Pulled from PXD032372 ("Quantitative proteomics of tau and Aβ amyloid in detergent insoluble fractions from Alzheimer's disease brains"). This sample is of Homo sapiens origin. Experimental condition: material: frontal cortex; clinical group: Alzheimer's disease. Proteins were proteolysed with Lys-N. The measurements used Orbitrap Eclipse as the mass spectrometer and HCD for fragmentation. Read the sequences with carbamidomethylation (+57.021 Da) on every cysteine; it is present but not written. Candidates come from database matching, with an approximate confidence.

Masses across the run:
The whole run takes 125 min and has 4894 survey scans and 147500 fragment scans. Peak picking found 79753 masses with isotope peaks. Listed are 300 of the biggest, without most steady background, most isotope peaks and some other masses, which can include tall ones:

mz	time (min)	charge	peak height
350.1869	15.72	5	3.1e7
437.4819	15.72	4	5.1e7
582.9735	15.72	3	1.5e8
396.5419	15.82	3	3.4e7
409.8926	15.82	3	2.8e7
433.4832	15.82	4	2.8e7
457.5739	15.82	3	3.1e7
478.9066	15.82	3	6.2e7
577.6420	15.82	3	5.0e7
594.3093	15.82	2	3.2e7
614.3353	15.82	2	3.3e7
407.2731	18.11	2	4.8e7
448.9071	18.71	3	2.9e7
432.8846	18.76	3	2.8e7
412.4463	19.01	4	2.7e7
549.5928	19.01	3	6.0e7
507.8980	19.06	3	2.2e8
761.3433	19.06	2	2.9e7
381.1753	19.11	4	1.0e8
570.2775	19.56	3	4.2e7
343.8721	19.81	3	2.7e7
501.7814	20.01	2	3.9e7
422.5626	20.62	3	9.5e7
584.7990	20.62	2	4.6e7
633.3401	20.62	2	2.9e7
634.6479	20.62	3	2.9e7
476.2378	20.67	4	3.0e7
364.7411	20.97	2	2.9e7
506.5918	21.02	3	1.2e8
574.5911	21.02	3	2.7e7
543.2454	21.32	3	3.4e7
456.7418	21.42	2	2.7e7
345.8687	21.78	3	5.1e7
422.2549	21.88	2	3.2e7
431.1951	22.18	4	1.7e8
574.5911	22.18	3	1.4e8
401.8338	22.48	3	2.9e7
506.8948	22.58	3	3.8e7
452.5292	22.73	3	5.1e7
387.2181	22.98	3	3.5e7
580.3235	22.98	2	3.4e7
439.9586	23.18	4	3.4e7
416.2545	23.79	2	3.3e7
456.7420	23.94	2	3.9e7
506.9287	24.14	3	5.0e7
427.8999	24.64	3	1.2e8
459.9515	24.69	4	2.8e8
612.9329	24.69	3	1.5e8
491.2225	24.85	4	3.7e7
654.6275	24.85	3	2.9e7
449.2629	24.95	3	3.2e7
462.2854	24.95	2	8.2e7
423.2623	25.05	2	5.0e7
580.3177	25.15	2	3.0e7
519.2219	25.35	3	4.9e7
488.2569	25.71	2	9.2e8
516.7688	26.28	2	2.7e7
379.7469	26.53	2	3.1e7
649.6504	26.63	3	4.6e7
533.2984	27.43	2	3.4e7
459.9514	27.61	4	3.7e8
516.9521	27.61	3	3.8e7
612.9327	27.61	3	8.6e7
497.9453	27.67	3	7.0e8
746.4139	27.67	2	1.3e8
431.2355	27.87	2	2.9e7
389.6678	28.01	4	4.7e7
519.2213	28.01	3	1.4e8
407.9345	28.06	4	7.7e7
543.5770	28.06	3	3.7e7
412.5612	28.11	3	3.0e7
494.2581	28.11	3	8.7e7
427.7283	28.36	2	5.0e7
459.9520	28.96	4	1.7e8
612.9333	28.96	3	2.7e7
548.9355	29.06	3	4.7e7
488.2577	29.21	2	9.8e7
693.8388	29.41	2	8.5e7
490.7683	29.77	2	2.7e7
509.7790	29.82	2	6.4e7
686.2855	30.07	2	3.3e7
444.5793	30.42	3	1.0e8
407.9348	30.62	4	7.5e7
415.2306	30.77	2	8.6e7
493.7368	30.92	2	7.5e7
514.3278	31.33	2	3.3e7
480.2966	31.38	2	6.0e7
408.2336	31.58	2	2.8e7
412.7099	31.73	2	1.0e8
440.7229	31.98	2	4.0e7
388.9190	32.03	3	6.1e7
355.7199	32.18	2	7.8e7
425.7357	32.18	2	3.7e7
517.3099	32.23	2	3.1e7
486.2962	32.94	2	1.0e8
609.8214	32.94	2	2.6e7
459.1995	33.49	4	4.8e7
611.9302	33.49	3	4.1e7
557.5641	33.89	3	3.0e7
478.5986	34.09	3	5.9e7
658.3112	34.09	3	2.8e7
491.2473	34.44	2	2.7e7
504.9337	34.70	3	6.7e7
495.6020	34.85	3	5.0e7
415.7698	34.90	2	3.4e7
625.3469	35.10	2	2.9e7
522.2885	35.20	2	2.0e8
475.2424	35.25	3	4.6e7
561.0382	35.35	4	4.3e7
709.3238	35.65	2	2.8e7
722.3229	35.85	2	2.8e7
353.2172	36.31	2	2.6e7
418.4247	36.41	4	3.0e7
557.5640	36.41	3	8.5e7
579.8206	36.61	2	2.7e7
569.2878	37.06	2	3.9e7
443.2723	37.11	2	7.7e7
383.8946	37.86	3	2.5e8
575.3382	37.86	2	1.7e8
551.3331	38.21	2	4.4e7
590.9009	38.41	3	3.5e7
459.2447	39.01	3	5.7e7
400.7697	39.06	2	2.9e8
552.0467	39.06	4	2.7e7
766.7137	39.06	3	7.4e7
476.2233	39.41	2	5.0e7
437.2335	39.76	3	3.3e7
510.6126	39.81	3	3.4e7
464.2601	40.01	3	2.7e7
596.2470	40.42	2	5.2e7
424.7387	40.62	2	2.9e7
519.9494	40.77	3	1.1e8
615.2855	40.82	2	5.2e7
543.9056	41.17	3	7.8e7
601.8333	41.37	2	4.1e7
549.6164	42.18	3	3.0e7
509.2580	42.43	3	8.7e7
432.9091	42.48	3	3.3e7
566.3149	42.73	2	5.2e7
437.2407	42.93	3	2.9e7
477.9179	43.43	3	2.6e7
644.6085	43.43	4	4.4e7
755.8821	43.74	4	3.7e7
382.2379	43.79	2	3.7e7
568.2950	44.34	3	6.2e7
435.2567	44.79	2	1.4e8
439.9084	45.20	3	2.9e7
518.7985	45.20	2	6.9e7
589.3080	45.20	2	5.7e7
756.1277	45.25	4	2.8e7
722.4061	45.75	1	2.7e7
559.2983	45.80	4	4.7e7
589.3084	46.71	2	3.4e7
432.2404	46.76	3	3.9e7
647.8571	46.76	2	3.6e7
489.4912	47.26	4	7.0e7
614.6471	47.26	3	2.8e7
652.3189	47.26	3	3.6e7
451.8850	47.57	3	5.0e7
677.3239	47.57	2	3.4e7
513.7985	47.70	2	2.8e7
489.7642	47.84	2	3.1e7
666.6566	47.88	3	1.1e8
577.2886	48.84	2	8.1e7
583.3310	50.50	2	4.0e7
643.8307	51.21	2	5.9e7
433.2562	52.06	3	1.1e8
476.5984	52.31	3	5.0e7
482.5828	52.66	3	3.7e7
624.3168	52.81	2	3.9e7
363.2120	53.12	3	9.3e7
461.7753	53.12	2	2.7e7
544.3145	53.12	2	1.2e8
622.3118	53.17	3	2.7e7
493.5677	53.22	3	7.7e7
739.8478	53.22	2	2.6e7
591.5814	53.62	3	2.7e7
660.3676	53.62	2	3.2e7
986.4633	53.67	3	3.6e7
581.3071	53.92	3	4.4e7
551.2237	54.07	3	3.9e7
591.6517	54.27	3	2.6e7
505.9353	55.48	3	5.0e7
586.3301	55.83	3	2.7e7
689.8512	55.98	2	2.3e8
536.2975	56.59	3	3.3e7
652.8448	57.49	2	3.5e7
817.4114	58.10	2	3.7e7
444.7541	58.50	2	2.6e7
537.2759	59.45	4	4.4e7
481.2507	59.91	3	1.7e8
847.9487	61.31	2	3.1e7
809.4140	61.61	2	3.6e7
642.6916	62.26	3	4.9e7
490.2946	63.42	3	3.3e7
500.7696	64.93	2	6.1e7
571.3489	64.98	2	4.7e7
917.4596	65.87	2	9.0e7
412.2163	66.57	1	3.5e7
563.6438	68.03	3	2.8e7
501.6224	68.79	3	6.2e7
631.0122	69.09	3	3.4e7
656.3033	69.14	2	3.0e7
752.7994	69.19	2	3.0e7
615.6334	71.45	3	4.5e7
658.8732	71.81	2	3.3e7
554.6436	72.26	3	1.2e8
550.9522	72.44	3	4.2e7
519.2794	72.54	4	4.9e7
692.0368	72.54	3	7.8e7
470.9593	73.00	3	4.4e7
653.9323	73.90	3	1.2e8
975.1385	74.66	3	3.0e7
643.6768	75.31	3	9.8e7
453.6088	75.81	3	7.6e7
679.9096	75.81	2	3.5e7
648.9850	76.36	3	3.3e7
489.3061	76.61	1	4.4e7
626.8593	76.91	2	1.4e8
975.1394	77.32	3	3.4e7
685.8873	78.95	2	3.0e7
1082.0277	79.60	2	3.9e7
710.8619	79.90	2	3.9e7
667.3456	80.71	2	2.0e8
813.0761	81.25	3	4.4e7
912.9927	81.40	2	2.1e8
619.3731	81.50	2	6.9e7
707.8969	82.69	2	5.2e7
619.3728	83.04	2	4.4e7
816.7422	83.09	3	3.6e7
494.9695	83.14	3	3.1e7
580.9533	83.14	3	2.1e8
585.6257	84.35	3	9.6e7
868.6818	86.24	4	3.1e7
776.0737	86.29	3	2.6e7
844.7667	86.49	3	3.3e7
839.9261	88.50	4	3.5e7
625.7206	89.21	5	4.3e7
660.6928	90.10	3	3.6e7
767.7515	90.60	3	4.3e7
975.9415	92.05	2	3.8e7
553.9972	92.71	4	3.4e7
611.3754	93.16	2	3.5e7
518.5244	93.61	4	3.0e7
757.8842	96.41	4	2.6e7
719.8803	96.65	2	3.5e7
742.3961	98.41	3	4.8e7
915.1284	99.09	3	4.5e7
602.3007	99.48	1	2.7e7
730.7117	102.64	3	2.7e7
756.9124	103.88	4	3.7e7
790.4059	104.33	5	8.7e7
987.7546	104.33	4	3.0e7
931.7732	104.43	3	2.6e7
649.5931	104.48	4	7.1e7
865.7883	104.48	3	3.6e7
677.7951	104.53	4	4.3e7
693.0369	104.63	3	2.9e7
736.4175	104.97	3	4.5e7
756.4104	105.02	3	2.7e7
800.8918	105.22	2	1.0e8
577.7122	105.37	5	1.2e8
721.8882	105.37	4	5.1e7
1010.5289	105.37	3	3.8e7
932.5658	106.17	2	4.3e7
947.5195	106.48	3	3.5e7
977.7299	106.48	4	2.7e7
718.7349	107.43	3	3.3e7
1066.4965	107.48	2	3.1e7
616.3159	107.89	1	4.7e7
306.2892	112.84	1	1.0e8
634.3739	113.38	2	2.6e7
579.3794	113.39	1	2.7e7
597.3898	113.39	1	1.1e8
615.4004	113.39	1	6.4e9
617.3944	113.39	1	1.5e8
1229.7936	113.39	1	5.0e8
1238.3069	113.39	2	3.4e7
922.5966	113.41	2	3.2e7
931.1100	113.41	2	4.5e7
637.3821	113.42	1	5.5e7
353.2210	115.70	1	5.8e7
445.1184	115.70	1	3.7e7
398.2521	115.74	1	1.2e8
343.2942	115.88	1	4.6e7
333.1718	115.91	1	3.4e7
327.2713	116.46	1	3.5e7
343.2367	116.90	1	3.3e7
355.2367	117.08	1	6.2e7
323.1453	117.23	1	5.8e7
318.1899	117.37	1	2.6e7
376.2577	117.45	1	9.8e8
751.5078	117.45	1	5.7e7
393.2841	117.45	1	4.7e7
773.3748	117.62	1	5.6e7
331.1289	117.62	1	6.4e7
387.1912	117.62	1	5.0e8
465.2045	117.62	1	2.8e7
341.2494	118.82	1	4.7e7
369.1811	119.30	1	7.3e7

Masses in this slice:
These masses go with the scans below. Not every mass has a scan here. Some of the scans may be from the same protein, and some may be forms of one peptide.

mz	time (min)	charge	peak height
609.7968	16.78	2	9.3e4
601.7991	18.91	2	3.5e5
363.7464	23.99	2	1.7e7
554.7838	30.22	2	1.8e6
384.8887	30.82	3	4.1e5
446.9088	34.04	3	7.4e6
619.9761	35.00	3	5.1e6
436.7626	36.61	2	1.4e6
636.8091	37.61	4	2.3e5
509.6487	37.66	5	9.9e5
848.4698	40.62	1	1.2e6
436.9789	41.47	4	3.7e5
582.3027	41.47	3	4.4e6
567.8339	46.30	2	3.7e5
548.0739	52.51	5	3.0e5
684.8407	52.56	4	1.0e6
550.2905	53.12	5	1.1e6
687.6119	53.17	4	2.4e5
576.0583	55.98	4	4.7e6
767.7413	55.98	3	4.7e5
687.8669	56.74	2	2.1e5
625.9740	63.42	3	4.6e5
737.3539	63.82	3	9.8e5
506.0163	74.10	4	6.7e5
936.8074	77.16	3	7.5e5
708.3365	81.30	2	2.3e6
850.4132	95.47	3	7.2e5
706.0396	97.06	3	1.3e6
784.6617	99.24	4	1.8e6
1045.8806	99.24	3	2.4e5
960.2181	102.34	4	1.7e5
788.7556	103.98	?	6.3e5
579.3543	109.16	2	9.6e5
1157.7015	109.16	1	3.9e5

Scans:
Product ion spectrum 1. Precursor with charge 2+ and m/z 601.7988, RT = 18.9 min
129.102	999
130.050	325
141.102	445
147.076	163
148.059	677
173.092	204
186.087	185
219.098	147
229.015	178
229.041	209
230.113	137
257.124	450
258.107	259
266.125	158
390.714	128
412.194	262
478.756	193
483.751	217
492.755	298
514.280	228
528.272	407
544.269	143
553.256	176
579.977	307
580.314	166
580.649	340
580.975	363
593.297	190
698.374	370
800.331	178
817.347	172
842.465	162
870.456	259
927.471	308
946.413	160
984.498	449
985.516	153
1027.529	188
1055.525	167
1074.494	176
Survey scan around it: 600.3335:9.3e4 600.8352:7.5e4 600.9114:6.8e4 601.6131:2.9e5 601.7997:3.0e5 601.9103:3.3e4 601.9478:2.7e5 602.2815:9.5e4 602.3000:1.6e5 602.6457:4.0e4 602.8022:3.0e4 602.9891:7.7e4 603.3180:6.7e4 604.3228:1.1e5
Plausible peptides:
#1 KRMGPGATAGGAE (99%)
Explained peaks:
ion	m/z
y1 +E	148.059
y2 +A	219.098
y12	1074.494
b7	698.374
b9 +TA	870.456
b10 +G	927.471
b11 +G	984.498
b11²⁺	492.755
b12 +A	1055.525
b12²⁺	528.272
y1-H2O	130.050
y3-H2O	258.107
b11-H2O²⁺	483.751
a9	842.465
internal AGG	186.087
internal GAT	230.113
internal AGGA	257.124

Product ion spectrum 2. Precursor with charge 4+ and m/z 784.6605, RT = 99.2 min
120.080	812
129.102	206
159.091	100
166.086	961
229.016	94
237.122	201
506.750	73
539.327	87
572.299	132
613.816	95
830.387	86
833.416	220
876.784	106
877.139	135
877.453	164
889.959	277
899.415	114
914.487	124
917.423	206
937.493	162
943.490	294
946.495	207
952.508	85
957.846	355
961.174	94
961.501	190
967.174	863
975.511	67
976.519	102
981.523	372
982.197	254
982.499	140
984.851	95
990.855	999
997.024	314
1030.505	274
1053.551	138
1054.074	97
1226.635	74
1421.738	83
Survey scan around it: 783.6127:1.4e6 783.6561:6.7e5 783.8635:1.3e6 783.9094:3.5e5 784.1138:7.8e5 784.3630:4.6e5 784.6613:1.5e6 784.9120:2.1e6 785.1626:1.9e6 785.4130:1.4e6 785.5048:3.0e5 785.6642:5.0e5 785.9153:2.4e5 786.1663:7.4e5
Plausible peptides:
#1 KGLGTDEESILTLLTSRSNAQRQEISAAF (90%)
Explained peaks:
ion	m/z
y1 +F	166.086
y2 +A	237.122
y15²⁺	833.416
y16²⁺ +L	889.959
y17²⁺ +L	946.495
y18²⁺ +T	997.024
y19²⁺ +L	1053.551
b6	572.299
b8 +EE	830.387
b9 +S	917.423
b10 +I	1030.505
b24³⁺	876.784
b25³⁺ +I	914.487
b26³⁺ +S	943.490
b27³⁺ +A	967.174
b28³⁺ +A	990.855
y17-H2O²⁺	937.493
b9-H2O	899.415
b10-H2O²⁺	506.750
b12-H2O	1226.635
b12-H2O²⁺	613.816
imm. F	120.080

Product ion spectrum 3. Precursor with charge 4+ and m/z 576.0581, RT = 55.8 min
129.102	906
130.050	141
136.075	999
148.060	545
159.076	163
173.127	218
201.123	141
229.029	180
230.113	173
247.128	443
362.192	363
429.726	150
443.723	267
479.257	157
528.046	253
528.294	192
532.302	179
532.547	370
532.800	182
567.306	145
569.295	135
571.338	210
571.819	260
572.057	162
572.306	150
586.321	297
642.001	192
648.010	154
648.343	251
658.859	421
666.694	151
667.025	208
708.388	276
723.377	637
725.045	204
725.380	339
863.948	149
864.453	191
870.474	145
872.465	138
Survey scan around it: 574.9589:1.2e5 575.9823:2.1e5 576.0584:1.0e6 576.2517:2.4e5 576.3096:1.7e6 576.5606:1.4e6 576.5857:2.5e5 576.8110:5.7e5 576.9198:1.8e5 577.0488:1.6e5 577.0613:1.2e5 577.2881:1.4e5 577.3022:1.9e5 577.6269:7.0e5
Plausible peptides:
#1 KTQIDHYVGIARDQTKSIVE (90%)
Explained peaks:
ion	m/z
y1 +E	148.060
y2 +V	247.128
y12²⁺	658.859
y13²⁺ +V	708.388
y19³⁺	725.045
b5	586.321
b6 +H	723.377
b6²⁺	362.192
b7²⁺ +Y	443.723
b15²⁺	863.948
b17³⁺ +KS	648.010
y1-H2O	130.050
b5-NH3	569.295
internal SI-CO	173.127
internal SI	201.123
internal TQ	230.113
imm. Y	136.075
b17³⁺ iso1	648.343
y19³⁺ iso1	725.380
b15²⁺ iso1	864.453

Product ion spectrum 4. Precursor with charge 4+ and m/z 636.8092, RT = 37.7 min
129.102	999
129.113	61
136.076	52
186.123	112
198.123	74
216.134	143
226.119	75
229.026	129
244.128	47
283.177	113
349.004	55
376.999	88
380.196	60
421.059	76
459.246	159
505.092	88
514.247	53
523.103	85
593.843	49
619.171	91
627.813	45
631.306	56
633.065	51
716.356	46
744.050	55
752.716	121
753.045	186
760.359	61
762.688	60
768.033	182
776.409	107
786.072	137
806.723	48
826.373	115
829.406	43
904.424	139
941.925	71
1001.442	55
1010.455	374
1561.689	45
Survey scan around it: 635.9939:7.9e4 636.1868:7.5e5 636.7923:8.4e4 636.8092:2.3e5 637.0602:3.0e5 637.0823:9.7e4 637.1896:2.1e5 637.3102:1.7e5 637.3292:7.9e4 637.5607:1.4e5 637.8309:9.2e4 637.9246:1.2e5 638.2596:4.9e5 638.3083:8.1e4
Plausible peptides:
#1 KNPGKPDGVNYIRTDEEGDFRH (90%)
Explained peaks:
ion	m/z
y3 +FRH	459.246
y5 +GD	631.306
y13²⁺	826.373
y15²⁺ +GV	904.424
y17²⁺ +PD	1010.455
y20³⁺ +PGK	768.033
y12-H2O²⁺	760.359
y17-H2O²⁺	1001.442
b2-NH3	226.119
b4-NH3	380.196
b8-H2O	776.409
internal PGK	283.177
imm. R	129.113
imm. Y	136.076

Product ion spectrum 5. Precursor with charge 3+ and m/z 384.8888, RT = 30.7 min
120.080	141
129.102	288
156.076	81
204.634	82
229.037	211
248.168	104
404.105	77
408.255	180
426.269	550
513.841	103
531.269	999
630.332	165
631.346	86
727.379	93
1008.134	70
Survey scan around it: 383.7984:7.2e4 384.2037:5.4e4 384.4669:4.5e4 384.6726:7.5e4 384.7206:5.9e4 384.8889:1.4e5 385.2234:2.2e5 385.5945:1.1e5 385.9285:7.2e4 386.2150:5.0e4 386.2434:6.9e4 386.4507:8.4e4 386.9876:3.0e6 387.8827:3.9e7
Plausible peptides:
#1 KPVTPVCRVP (90%)
Explained peaks:
ion	m/z
y4	531.269
y5 +V	630.332
y6 +P	727.379
b4	426.269
b4-H2O	408.255
b4-H2O²⁺	204.634

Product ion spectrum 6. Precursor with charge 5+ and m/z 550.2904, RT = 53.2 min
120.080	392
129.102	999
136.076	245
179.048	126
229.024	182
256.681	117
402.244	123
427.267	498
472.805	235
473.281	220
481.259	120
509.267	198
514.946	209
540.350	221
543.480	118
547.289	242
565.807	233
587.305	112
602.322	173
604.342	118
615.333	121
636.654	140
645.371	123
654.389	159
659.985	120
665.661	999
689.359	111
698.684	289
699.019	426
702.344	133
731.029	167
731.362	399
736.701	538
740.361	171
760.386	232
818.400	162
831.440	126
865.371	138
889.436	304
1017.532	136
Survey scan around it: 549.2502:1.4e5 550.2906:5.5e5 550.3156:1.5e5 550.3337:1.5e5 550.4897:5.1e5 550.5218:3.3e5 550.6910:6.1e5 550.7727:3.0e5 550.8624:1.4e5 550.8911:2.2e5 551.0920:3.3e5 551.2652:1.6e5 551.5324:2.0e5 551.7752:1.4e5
Plausible peptides:
#1 KVQAINVSSRFEEEIKAEQEERK (90%)
Explained peaks:
ion	m/z
y5	689.359
y6 +E	818.400
y7 +A	889.436
y8 +K	1017.532
y8²⁺	509.267
y9²⁺ +I	565.807
y15³⁺	636.654
y16³⁺ +S	665.661
y17³⁺ +V	698.684
y18³⁺ +N	736.701
b4	427.267
b5 +I	540.350
b6 +N	654.389
y1-H2O	129.102
imm. F	120.080
y17³⁺ iso1	699.019
Probable co-eluting peptide: KTFNIKNDFTEEEEAQVR/4 at m/z 550.27, with y3 402.244, y4 473.281, y5 602.322, b5 604.342, y6 731.362

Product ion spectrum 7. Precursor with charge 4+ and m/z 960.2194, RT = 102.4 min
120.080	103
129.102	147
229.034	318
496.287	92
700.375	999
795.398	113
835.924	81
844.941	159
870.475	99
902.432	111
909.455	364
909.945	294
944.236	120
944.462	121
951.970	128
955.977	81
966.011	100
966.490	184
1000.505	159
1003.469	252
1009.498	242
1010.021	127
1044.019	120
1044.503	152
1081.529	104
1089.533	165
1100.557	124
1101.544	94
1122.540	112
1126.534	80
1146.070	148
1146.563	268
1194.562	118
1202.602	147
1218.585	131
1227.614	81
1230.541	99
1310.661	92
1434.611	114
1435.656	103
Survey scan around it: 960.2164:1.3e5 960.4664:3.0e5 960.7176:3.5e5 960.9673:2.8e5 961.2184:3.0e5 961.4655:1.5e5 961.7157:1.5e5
Plausible peptides:
#1 KSSNRTPVVQEFESVELSCIITDSQTSDPRIEW (90%)
Explained peaks:
ion	m/z
y5	700.375
y7 +SD	902.432
y8 +T	1003.469
y10 +SQ	1218.585
b8	870.475
b14²⁺	795.398
b15²⁺ +V	844.941
b16²⁺ +E	909.455
b17²⁺ +L	966.011
b18²⁺ +S	1009.498
b19²⁺ +C	1089.533
b20²⁺ +I	1146.070
b21²⁺ +I	1202.602
b23²⁺ +TD	1310.661
b15-H2O²⁺	835.924
b18-H2O²⁺	1000.505
prec-NH3⁴⁺	955.977
internal PRIE	496.287
imm. F	120.080
b20²⁺ iso1	1146.563

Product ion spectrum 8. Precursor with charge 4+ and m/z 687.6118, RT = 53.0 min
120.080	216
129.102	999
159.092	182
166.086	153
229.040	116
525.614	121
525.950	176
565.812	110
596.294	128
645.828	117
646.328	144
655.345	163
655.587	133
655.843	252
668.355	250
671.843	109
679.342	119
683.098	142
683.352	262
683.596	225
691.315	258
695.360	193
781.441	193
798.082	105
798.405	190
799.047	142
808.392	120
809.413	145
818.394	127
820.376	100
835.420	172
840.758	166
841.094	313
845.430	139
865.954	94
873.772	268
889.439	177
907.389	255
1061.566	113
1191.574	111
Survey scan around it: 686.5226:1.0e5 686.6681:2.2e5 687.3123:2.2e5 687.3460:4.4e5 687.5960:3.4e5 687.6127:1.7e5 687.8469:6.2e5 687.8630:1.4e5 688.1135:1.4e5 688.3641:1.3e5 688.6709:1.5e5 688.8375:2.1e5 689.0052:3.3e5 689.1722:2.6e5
Same neutral mass as scan 6, in a different charge state and at about the same time. Recurring here: that scan's y6, y7 and y9²⁺.
Plausible peptides:
#1 KVQAINVSSRFEEEIKAEQEERK (90%)
Explained peaks:
ion	m/z
y6	818.394
y7 +A	889.439
y9²⁺ +IK	565.812
y20³⁺	798.082
y21³⁺ +Q	840.758
y22³⁺ +V	873.772
y22⁴⁺	655.587
b14²⁺	809.413
b15²⁺ +I	865.954
y1-H2O	129.102
prec-H2O⁴⁺	683.098
prec-NH3⁴⁺	683.352
imm. F	120.080
y22⁴⁺ iso1	655.843
y21³⁺ iso1	841.094

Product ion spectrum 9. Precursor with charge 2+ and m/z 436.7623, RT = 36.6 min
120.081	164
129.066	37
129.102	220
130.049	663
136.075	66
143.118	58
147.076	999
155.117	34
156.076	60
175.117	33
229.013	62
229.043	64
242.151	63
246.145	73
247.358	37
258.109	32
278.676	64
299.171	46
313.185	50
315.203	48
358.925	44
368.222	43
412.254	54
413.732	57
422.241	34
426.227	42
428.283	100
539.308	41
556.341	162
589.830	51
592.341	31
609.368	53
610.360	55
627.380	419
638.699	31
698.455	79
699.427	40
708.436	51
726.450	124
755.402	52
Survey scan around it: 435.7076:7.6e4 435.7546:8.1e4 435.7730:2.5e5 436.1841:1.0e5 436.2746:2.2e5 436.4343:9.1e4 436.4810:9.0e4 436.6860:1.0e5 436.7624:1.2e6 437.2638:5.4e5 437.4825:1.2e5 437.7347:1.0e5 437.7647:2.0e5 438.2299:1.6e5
Plausible peptides:
#1 KSVIQAVQ (60%)
#2 KSVLQAVQ (40%)
Explained peaks (top candidate):
ion	m/z
y1 +Q	147.076
y2 +V	246.145
b3 +KSV	315.203
b4 +I	428.283
b5 +Q	556.341
b5²⁺	278.676
b6 +A	627.380
b7 +V	726.450
y1-H2O	129.066
y1-NH3	130.049
y3-H2O	299.171
b5-NH3	539.308
b6-H2O	609.368
b6-NH3	610.360
b7-H2O	708.436
a7	698.455
internal IQ	242.151
internal IQA	313.185
internal VIQA	412.254

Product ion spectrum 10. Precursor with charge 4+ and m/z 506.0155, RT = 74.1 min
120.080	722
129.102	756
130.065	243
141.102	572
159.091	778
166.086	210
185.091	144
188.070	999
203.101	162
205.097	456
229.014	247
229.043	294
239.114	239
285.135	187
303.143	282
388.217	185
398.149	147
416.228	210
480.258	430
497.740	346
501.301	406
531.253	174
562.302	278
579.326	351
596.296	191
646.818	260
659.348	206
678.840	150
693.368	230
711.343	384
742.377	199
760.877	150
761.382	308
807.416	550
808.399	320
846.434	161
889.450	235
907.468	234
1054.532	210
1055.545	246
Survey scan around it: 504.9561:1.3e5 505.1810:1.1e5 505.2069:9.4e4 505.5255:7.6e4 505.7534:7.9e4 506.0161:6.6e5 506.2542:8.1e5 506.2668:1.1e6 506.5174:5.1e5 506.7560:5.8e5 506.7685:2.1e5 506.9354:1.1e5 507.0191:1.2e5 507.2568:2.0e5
Plausible peptides:
#1 KTTGIVETHFTFKDLHF (99%)
Explained peaks:
ion	m/z
y1 +F	166.086
y2 +H	303.143
y3 +L	416.228
y4 +D	531.253
y5 +K	659.348
y7 +TF	907.468
y8 +F	1054.532
y9²⁺ +H	596.296
y10²⁺ +T	646.818
y11²⁺ +E	711.343
y12²⁺ +V	760.877
b4	388.217
b5 +I	501.301
y2-H2O	285.135
y7-H2O	889.450
imm. F	120.080

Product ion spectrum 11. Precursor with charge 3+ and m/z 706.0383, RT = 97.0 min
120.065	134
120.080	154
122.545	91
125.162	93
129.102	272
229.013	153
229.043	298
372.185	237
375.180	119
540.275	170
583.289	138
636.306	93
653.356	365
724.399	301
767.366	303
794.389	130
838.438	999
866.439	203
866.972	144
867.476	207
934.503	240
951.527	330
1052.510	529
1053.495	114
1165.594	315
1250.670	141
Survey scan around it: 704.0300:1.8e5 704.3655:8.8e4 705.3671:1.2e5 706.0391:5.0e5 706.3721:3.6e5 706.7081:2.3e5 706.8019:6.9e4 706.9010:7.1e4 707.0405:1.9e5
Plausible peptides:
#1 KDQPPNSVEGLLNALRYTT (99%)
Explained peaks:
ion	m/z
y1 +T	120.065
y4 +RYT	540.275
y5 +L	653.356
y6 +A	724.399
y7 +N	838.438
y8 +L	951.527
y11 +EGL	1250.670
b3 +KDQ	372.185
b7	767.366
b8 +V	866.439
b10 +EG	1052.510
b11 +L	1165.594
b11²⁺	583.289
b16²⁺	866.972
y8-NH3	934.503
b7-H2O²⁺	375.180
b16²⁺ iso1	867.476

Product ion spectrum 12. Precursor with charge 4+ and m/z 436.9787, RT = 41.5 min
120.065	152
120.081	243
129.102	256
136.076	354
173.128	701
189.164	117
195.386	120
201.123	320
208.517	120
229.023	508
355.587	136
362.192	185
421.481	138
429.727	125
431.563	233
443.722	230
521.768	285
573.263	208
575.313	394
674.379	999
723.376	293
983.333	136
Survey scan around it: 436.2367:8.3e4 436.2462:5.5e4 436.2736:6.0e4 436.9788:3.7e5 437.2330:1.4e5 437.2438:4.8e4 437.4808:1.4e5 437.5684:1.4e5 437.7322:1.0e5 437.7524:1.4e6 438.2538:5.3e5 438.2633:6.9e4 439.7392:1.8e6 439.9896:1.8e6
Against scan 3, this peptide measures about 556.32 Da lighter. Shared peaks include that scan's b6, b6²⁺ and b7²⁺.
Plausible peptides:
#1 KTQIDHYVGIARDQT (90%)
Explained peaks:
ion	m/z
y1 +T	120.065
b6	723.376
b6²⁺	362.192
b7²⁺ +Y	443.722
b9²⁺ +VG	521.768
y5-NH3	573.263
imm. Y	136.076

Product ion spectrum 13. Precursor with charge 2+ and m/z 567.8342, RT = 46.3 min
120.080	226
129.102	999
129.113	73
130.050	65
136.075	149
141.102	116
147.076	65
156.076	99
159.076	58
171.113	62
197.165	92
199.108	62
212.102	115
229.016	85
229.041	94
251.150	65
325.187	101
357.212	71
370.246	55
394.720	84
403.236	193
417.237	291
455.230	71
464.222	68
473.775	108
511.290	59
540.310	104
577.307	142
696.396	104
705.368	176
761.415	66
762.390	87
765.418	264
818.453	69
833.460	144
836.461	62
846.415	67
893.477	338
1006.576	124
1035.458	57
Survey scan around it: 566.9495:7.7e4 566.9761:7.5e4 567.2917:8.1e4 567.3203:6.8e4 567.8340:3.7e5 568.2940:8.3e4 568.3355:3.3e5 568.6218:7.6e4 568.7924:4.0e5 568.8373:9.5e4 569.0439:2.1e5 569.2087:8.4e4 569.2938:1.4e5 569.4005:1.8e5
Plausible peptides:
#1 KLGAPQTHLGL (99%)
Explained peaks:
ion	m/z
y5	540.310
y7 +PQ	765.418
y8 +A	836.461
y9 +G	893.477
y10 +L	1006.576
b4	370.246
b7 +PQT	696.396
b8 +H	833.460
b8²⁺	417.237
b9²⁺ +L	473.775
y2-H2O	171.113
y8-H2O	818.453
internal PQTH	464.222
internal PQTHL	577.307

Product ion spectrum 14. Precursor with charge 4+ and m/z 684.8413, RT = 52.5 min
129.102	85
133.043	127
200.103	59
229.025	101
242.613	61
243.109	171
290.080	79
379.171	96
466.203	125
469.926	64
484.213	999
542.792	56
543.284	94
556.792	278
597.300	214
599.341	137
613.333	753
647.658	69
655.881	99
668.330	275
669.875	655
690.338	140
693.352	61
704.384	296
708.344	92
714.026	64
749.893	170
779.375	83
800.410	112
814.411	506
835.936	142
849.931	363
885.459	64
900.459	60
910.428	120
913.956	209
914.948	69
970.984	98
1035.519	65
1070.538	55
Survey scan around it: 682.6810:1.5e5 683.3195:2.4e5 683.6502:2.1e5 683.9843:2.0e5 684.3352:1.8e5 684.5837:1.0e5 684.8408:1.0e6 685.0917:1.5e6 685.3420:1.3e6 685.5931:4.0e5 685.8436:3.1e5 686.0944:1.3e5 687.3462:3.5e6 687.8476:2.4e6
Plausible peptides:
#1 RVDRKDDGGIIICEAQNQALPSGHS (99%)
Explained peaks:
ion	m/z
y2 +HS	243.109
y5 +PSG	484.213
y5²⁺	242.613
y6 +L	597.300
y7 +A	668.330
y9 +NQ	910.428
b7	885.459
b10²⁺ +GGI	556.792
b11²⁺ +I	613.333
b12²⁺ +I	669.875
b13²⁺ +C	749.893
b14²⁺ +E	814.411
b14³⁺	543.284
b15²⁺ +A	849.931
b16²⁺ +Q	913.956
b17²⁺ +N	970.984
b17³⁺	647.658
b18³⁺ +Q	690.338
b19²⁺ +A	1070.538
b19³⁺	714.026
y5-H2O	466.203
y8-NH3	779.375
internal AQ	200.103
internal CE	290.080
internal PSGH	379.171
imm. C(cam)	133.043

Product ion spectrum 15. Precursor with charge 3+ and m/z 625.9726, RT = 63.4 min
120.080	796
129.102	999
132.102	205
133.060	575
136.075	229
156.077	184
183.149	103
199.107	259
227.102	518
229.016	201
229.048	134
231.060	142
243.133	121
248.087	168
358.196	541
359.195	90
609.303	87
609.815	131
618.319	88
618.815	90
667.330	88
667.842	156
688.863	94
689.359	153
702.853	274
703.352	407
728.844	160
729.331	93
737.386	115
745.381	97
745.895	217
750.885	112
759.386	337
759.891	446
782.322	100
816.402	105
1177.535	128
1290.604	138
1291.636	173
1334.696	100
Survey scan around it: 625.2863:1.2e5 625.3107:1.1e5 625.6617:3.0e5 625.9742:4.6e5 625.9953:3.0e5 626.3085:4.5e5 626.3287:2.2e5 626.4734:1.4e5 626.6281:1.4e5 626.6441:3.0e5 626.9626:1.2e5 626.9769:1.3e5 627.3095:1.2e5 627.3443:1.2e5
Plausible peptides:
#1 KKIQDEQTTYVFFDN (90%)
Explained peaks:
ion	m/z
y1 +N	133.060
y2 +D	248.087
b2²⁺ +KK	129.102
b10²⁺	618.319
b11 +V	1334.696
b11²⁺	667.842
y2-NH3	231.060
b10-H2O²⁺	609.303
imm. F	120.080
imm. Y	136.075
b10²⁺ iso1	618.815

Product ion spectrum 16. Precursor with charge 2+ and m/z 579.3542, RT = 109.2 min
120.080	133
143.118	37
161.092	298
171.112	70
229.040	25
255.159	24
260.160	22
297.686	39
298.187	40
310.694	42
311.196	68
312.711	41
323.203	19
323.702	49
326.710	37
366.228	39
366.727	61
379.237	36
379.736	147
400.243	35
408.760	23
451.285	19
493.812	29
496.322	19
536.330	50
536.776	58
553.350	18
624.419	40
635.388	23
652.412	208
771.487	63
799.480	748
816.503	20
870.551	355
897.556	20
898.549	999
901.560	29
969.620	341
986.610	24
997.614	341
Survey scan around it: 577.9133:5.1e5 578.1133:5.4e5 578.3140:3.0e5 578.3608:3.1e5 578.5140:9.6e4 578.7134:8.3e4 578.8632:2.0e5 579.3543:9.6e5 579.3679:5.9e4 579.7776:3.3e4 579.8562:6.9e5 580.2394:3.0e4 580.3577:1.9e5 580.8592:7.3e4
Plausible peptides:
#1 [+42.0106]-ALLRGVFVVAA (99%)
Explained peaks:
ion	m/z
y2 +AA	161.092
y3 +V	260.160
b4	496.322
b6 +GV	652.412
b6²⁺	326.710
b7 +F	799.480
b7²⁺	400.243
b8 +V	898.549
b9 +V	997.614
b6-NH3	635.388
a6	624.419
a7	771.487
a8	870.551
a9	969.620
internal VA-CO	143.118
internal VA	171.112
imm. F	120.080

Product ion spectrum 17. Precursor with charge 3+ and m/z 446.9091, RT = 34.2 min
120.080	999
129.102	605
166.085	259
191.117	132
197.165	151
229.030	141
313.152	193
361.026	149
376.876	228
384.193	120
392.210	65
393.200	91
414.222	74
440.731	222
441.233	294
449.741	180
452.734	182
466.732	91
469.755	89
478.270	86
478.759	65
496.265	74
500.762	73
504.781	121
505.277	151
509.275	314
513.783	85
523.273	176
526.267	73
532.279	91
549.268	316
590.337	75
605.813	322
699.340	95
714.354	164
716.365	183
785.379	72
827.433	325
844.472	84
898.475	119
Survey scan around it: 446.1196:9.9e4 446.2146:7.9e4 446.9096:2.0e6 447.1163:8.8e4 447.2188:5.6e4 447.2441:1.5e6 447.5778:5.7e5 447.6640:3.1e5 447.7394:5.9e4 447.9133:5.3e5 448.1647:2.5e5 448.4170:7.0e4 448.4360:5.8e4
Plausible peptides:
#1 KIARDEGGKAFF (99%)
Explained peaks:
ion	m/z
y1 +F	166.085
y2 +F	313.152
y3 +A	384.193
y10²⁺	549.268
y11²⁺ +I	605.813
b8	827.433
b8²⁺	414.222
b9²⁺ +K	478.270
b10²⁺ +A	513.783
b9-NH3²⁺	469.755
b10-H2O²⁺	504.781
b10-NH3²⁺	505.277
prec-NH3³⁺	441.233
imm. F	120.080

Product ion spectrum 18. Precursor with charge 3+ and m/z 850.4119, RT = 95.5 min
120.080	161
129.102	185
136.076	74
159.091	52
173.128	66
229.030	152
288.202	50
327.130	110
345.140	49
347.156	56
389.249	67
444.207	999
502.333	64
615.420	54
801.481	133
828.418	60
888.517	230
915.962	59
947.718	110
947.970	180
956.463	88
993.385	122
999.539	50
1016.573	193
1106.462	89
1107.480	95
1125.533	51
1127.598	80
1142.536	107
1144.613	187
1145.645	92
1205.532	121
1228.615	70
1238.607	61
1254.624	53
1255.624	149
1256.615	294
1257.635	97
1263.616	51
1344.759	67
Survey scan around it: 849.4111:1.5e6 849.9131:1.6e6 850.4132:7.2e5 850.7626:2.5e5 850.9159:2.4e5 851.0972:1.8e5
Plausible peptides:
#1 KKNNSSMTYEKLSRAM[+15.9949]RYYY (50%)
#2 KKNNSSM[+15.9949]TYEKLSRAMRYYY (10%)
#3 something else (40%)
Explained peaks (top candidate):
ion	m/z
y2 +YY	345.140
y8	1125.533
y9 +L	1238.607
b2²⁺ +KK	129.102
imm. Y	136.076

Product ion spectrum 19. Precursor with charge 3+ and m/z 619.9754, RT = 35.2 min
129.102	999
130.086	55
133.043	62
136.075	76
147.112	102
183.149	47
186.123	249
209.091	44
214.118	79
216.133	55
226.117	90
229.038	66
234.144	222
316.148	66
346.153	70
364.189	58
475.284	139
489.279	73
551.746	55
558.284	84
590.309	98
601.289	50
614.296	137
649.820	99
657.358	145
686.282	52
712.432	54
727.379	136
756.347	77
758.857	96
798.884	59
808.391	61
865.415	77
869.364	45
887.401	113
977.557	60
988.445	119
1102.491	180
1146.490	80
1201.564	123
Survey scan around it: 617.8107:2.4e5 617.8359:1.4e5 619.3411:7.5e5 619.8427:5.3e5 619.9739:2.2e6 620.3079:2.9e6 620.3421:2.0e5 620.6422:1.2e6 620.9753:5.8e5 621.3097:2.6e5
Plausible peptides:
#1 KNVTDVVNTCHDAGISK (99%)
Explained peaks:
ion	m/z
y1 +K	147.112
y2 +S	234.144
y5 +AGI	475.284
y6 +D	590.309
y7 +H	727.379
y7²⁺	364.189
y8 +C	887.401
y9 +T	988.445
y10 +N	1102.491
y10²⁺	551.746
y11 +V	1201.564
y11²⁺	601.289
y14²⁺ +TDV	758.857
y15²⁺ +V	808.391
y16²⁺ +N	865.415
b5	558.284
b6 +V	657.358
b14²⁺	756.347
y1-H2O	129.102
y1-NH3	130.086
y2-H2O	216.133
b2-NH3	226.117
prec-NH3³⁺	614.296
internal NV-CO	186.123
internal NV	214.118
internal VTD	316.148
imm. C(cam)	133.043

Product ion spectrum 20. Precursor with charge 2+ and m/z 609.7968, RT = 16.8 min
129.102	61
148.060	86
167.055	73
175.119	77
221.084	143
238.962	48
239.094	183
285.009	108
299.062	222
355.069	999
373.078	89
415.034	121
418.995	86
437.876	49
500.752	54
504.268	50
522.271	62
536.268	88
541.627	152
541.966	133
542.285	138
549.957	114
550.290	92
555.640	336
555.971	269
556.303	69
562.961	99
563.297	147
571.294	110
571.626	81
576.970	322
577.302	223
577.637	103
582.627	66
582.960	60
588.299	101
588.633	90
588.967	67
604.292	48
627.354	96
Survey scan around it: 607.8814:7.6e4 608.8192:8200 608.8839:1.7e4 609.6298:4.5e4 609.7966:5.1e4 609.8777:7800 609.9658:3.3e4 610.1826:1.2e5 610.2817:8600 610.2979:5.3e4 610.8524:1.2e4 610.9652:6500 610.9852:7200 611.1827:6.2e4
Against scan 1, the neutral mass is about 16.00 Da heavier. Recurring here: scan 1's y1. Shifted by that mass, divided by the ion's charge: that scan's b11²⁺ to 500.752, b12²⁺ to 536.268.
Plausible peptides:
#1 KRM[+15.9949]GPGATAGGAE (60%)
#2 something else (40%)
Explained peaks:
ion	m/z
y1 +E	148.060
b11²⁺	500.752
b12²⁺ +A	536.268

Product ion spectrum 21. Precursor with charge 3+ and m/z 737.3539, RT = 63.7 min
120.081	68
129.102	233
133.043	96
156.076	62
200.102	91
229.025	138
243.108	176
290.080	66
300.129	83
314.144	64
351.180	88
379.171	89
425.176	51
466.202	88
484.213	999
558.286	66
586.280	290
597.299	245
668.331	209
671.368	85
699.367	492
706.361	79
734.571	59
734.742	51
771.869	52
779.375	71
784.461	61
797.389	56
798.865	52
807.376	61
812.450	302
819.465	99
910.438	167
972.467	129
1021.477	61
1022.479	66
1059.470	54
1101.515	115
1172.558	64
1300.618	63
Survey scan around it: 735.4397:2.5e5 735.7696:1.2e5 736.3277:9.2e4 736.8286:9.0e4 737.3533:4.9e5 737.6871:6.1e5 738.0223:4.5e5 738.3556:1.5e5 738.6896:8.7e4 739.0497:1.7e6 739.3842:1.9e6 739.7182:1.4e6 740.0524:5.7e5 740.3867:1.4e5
Compared with scan 14, the neutral mass is about 526.30 Da lighter. The peaks in common include scan 14's y2, y5, y6, y7 and y9. Shifted by that mass, divided by the ion's charge: scan 14's b19²⁺ to 807.376 (b15²⁺ here).
Plausible peptides:
#1 KDDGGIIICEAQNQALPSGHS (99%)
Explained peaks:
ion	m/z
y2 +HS	243.108
y3 +G	300.129
y5 +PS	484.213
y6 +L	597.299
y7 +A	668.331
y9 +NQ	910.438
b6	586.280
b7 +I	699.367
b8 +I	812.450
b9 +C	972.467
b10 +E	1101.515
b11 +A	1172.558
b12 +Q	1300.618
b14²⁺ +NQ	771.869
b15²⁺ +A	807.376
y5-H2O	466.202
y8-NH3	779.375
y10-NH3	1021.477
b15-NH3²⁺	798.865
a6	558.286
a7	671.368
internal AQ	200.102
internal CE	290.080
internal AQN	314.144
internal PSGH	379.171
imm. C(cam)	133.043
y10-NH3 iso1	1022.479

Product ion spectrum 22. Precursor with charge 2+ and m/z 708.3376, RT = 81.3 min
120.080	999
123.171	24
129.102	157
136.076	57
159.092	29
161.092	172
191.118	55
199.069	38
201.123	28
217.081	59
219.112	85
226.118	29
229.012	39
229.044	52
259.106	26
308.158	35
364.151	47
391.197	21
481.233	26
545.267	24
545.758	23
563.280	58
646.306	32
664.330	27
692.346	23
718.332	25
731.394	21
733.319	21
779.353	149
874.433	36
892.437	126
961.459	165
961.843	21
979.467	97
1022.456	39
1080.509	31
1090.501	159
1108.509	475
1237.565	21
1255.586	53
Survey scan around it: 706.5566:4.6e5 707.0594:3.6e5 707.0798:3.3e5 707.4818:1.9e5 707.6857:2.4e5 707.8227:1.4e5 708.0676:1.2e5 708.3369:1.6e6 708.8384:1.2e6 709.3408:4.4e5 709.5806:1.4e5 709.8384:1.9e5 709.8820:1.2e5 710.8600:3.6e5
Plausible peptides:
#1 KDFTATDLSEFAA (99%)
Explained peaks:
ion	m/z
y2 +AA	161.092
y3 +F	308.158
b3 +KDF	391.197
b5 +TA	563.280
b6 +T	664.330
b7 +D	779.353
b8 +L	892.437
b9 +S	979.467
b10 +E	1108.509
b11 +F	1255.586
b2-H2O	226.118
b5-H2O	545.267
b8-H2O	874.433
b9-H2O	961.459
b9-H2O²⁺	481.233
b10-H2O	1090.501
b10-H2O²⁺	545.758
b11-H2O	1237.565
a10	1080.509
internal FA-CO	191.118
internal TD-H2O	199.069
internal LS	201.123
internal TD	217.081
internal FA	219.112
internal DFT	364.151
imm. F	120.080

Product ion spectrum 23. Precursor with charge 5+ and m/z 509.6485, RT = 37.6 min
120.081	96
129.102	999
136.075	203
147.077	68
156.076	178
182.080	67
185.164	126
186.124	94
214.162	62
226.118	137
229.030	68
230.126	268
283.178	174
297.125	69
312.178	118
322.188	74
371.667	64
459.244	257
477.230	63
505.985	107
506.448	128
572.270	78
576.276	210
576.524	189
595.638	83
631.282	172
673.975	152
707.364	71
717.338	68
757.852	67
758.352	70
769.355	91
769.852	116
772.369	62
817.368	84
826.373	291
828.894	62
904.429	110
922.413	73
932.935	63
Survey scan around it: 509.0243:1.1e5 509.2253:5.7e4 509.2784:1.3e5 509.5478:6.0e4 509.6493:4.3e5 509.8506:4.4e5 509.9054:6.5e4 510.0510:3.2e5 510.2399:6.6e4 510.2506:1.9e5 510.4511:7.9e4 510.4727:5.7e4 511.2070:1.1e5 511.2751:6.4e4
The same neutral mass as scan 4, at another charge and at about the same time. The peaks in common include that scan's y3, y13²⁺ and y15²⁺.
Plausible peptides:
#1 KNPGKPDGVNYIRTDEEGDFRH (90%)
Explained peaks:
ion	m/z
y1 +H	156.076
y2 +R	312.178
y3 +F	459.244
y3²⁺	230.126
y10²⁺	631.282
y12²⁺ +YI	769.355
y13²⁺ +N	826.373
y15²⁺ +GV	904.429
y17³⁺ +PD	673.975
b16³⁺	595.638
y6-H2O²⁺	371.667
y13-H2O²⁺	817.368
b2-NH3	226.118
b3-H2O	322.188
internal GK	186.124
internal PGK	283.178
imm. F	120.081
imm. Y	136.075
y12²⁺ iso1	769.852

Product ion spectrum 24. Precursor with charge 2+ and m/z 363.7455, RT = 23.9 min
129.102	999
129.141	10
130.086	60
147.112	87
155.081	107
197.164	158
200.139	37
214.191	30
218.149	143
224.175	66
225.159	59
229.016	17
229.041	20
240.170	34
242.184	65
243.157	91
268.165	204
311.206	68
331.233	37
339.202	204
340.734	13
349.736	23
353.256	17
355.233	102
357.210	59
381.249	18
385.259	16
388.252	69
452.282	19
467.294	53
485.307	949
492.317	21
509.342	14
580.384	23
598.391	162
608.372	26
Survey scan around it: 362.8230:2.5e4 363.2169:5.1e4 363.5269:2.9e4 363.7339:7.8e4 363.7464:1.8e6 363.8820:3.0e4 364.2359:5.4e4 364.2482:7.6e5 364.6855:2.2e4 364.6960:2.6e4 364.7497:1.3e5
Plausible peptides:
#1 KLPGIAK (99%)
Explained peaks:
ion	m/z
y1 +K	147.112
y2 +A	218.149
y3 +I	331.233
y4 +G	388.252
y5 +P	485.307
y5²⁺	243.157
y6 +L	598.391
b2 +KL	242.184
b5 +PGI	509.342
b6 +A	580.384
y1-H2O	129.102
y1-NH3	130.086
y2-H2O	200.139
b2-H2O	224.175
b2-NH3	225.159
b5-NH3	492.317
a2	214.191
prec-NH3²⁺	355.233
internal PG	155.081
internal LPG	268.165
internal PGIA	339.202
internal LPGI	381.249

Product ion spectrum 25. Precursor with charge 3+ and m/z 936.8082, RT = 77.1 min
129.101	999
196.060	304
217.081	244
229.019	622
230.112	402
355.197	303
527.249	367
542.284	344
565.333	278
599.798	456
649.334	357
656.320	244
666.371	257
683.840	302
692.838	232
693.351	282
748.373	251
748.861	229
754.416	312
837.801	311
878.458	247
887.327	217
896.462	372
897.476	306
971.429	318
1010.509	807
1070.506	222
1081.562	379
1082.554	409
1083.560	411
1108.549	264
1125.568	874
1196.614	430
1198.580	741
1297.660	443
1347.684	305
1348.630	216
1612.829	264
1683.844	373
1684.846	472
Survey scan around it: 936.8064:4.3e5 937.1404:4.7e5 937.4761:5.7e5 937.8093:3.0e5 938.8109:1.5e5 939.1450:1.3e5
Plausible peptides:
#1 KVPDTNVSLEDVSEVAPEKPITTENP (90%)
Explained peaks:
ion	m/z
y2 +NP	230.112
y10	1125.568
y11 +A	1196.614
b7	754.416
b10 +SLE	1083.560
b10²⁺	542.284
b11 +D	1198.580
b11²⁺	599.798
b12 +V	1297.660
b12²⁺	649.334
b13²⁺ +S	692.838
b15 +EV	1612.829
b16 +A	1683.844
y6-H2O	656.320
y9-H2O	1010.509
y10-NH3	1108.549
b13-H2O²⁺	683.840
b14-H2O²⁺	748.373
b14-NH3²⁺	748.861
internal DT	217.081
internal PEK	355.197
internal PEKPI	565.333
b16 iso1	1684.846

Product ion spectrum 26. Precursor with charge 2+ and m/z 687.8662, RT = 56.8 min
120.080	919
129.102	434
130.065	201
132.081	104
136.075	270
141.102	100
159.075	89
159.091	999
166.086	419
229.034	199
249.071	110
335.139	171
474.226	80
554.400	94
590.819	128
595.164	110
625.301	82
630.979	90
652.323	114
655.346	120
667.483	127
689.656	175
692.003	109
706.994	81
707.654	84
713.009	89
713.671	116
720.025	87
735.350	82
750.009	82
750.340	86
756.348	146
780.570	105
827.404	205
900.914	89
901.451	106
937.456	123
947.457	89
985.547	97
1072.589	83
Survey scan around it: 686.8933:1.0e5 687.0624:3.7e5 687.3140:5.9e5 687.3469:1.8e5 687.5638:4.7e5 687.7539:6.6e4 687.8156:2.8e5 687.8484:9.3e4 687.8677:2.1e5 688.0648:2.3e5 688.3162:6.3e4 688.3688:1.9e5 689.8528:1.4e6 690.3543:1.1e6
Plausible peptides:
#1 KKALLLLCGEDD (90%)
Explained peaks:
ion	m/z
y2 +DD	249.071
y5 +CGE	595.164
b5	554.400
b6 +L	667.483
b7 +L	780.570

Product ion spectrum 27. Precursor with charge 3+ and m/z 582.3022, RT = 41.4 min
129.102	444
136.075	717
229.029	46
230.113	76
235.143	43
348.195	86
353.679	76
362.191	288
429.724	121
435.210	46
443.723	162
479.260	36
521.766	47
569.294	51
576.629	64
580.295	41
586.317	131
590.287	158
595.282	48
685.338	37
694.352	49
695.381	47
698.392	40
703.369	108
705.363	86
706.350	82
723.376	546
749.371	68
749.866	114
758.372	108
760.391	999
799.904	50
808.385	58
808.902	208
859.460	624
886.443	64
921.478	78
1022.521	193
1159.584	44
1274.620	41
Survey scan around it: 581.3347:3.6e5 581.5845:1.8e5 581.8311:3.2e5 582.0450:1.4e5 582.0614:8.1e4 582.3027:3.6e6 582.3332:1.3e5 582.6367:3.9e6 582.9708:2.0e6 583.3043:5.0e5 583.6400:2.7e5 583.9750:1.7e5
The same neutral mass as scan 12, at another charge and at about the same time. The peaks in common include that scan's b6, b6²⁺, b7²⁺ and b9²⁺.
Plausible peptides:
#1 KTQIDHYVGIARDQT (99%)
Explained peaks:
ion	m/z
y5	590.287
y6 +I	703.369
y7 +G	760.391
y8 +V	859.460
y9 +Y	1022.521
y10 +H	1159.584
y10²⁺	580.295
y11 +D	1274.620
y12²⁺ +I	694.352
y13²⁺ +Q	758.372
y14²⁺ +T	808.902
b5	586.317
b6 +H	723.376
b6²⁺	362.191
b7 +Y	886.443
b7²⁺	443.723
b9²⁺ +VG	521.766
y2-H2O	230.113
y12-H2O²⁺	685.338
y13-H2O²⁺	749.371
y13-NH3²⁺	749.866
y14-H2O²⁺	799.904
b5-NH3	569.294
b6-H2O	705.363
b6-NH3	706.350
b6-NH3²⁺	353.679
b7-NH3²⁺	435.210
a6	695.381
prec-NH3³⁺	576.629
imm. Y	136.075

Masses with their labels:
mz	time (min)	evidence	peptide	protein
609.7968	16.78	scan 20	KRM[+15.9949]GPGATAGGAE (uncertain)	RAB1A, if the peptide is right
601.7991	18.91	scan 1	KRMGPGATAGGAE	RAB1A
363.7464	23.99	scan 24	KLPGIAK	RTN3
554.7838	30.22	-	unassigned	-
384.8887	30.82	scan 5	KPVTPVCRVP	JAM3
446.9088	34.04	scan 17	KIARDEGGKAFF	SLC25A5
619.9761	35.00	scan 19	KNVTDVVNTCHDAGISK	RTCB
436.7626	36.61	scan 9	KSVIQAVQ (I or L uncertain)	RTN3 (or a close relative)
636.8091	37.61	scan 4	KNPGKPDGVNYIRTDEEGDFRH	JAM3
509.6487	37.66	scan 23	KNPGKPDGVNYIRTDEEGDFRH	JAM3
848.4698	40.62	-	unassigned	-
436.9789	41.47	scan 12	KTQIDHYVGIARDQT	RTN3
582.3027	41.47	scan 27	KTQIDHYVGIARDQT	RTN3
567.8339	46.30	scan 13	KLGAPQTHLGL	EFHD2 (or a close relative)
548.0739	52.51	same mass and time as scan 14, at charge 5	RVDRKDDGGIIICEAQNQALPSGHS	CADM4
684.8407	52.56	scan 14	RVDRKDDGGIIICEAQNQALPSGHS	CADM4
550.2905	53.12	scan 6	KVQAINVSSRFEEEIKAEQEERK	EFHD2
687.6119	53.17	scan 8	KVQAINVSSRFEEEIKAEQEERK	EFHD2
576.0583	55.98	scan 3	KTQIDHYVGIARDQTKSIVE	RTN3
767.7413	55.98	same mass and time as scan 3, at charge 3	KTQIDHYVGIARDQTKSIVE	RTN3
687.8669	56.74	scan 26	KKALLLLCGEDD	ANXA5
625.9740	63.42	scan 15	KKIQDEQTTYVFFDN	JAM3
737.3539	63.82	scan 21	KDDGGIIICEAQNQALPSGHS	CADM4
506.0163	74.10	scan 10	KTTGIVETHFTFKDLHF	GNAI1 (or a close relative)
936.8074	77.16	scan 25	KVPDTNVSLEDVSEVAPEKPITTENP	RTN3
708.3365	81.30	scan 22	KDFTATDLSEFAA	ACAA2
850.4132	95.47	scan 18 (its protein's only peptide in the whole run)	KKNNSSMTYEKLSRAM[+15.9949]RYYY (only a guess)	EHF, if the peptide is right (rests on one peptide)
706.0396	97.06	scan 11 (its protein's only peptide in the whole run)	KDQPPNSVEGLLNALRYTT	CYRIB (rests on one peptide)
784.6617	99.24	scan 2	KGLGTDEESILTLLTSRSNAQRQEISAAF	ANXA5
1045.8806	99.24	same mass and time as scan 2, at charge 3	KGLGTDEESILTLLTSRSNAQRQEISAAF	ANXA5
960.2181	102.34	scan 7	KSSNRTPVVQEFESVELSCIITDSQTSDPRIEW	JAM3
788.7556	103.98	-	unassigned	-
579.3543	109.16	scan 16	[+42.0106]-ALLRGVFVVAA	ACAA2
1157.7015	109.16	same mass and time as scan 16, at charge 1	[+42.0106]-ALLRGVFVVAA	ACAA2

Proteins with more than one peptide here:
- Scans 2 and 26: 2 peptides of Annexin A5 (ANXA5, P08758). These scans cover residues 29-57 and 309-320 of its 320 residues.
- Scans 3, 9, 12, 24, 25 and 27: 5 peptides of Reticulon-3 (RTN3, O95197). These scans cover residues 584-609, 897-904, 998-1017 and 1022-1028 of its 1032 residues. 1 of the peptides could also come from a close relative.
- Scans 4, 5, 7, 15 and 23: 4 peptides of Junctional adhesion molecule C (JAM3, Q9BX67). These scans cover residues 35-82, 138-147 and 283-304 of its 310 residues.
- Scans 6, 8 and 13: 2 peptides of EF-hand domain-containing protein D2 (EFHD2, Q96C19). These scans cover residues 123-133 and 197-219 of its 240 residues. 1 of the peptides could also come from a close relative.
- Scans 14 and 21: 2 peptides of Cell adhesion molecule 4 (CADM4, Q8NFZ8). These scans cover residues 187-211 of its 388 residues.
- Scans 16 and 22: 2 peptides of 3-ketoacyl-CoA thiolase, mitochondrial (ACAA2, P42765). These scans cover residues 2-12 and 25-37 of its 397 residues.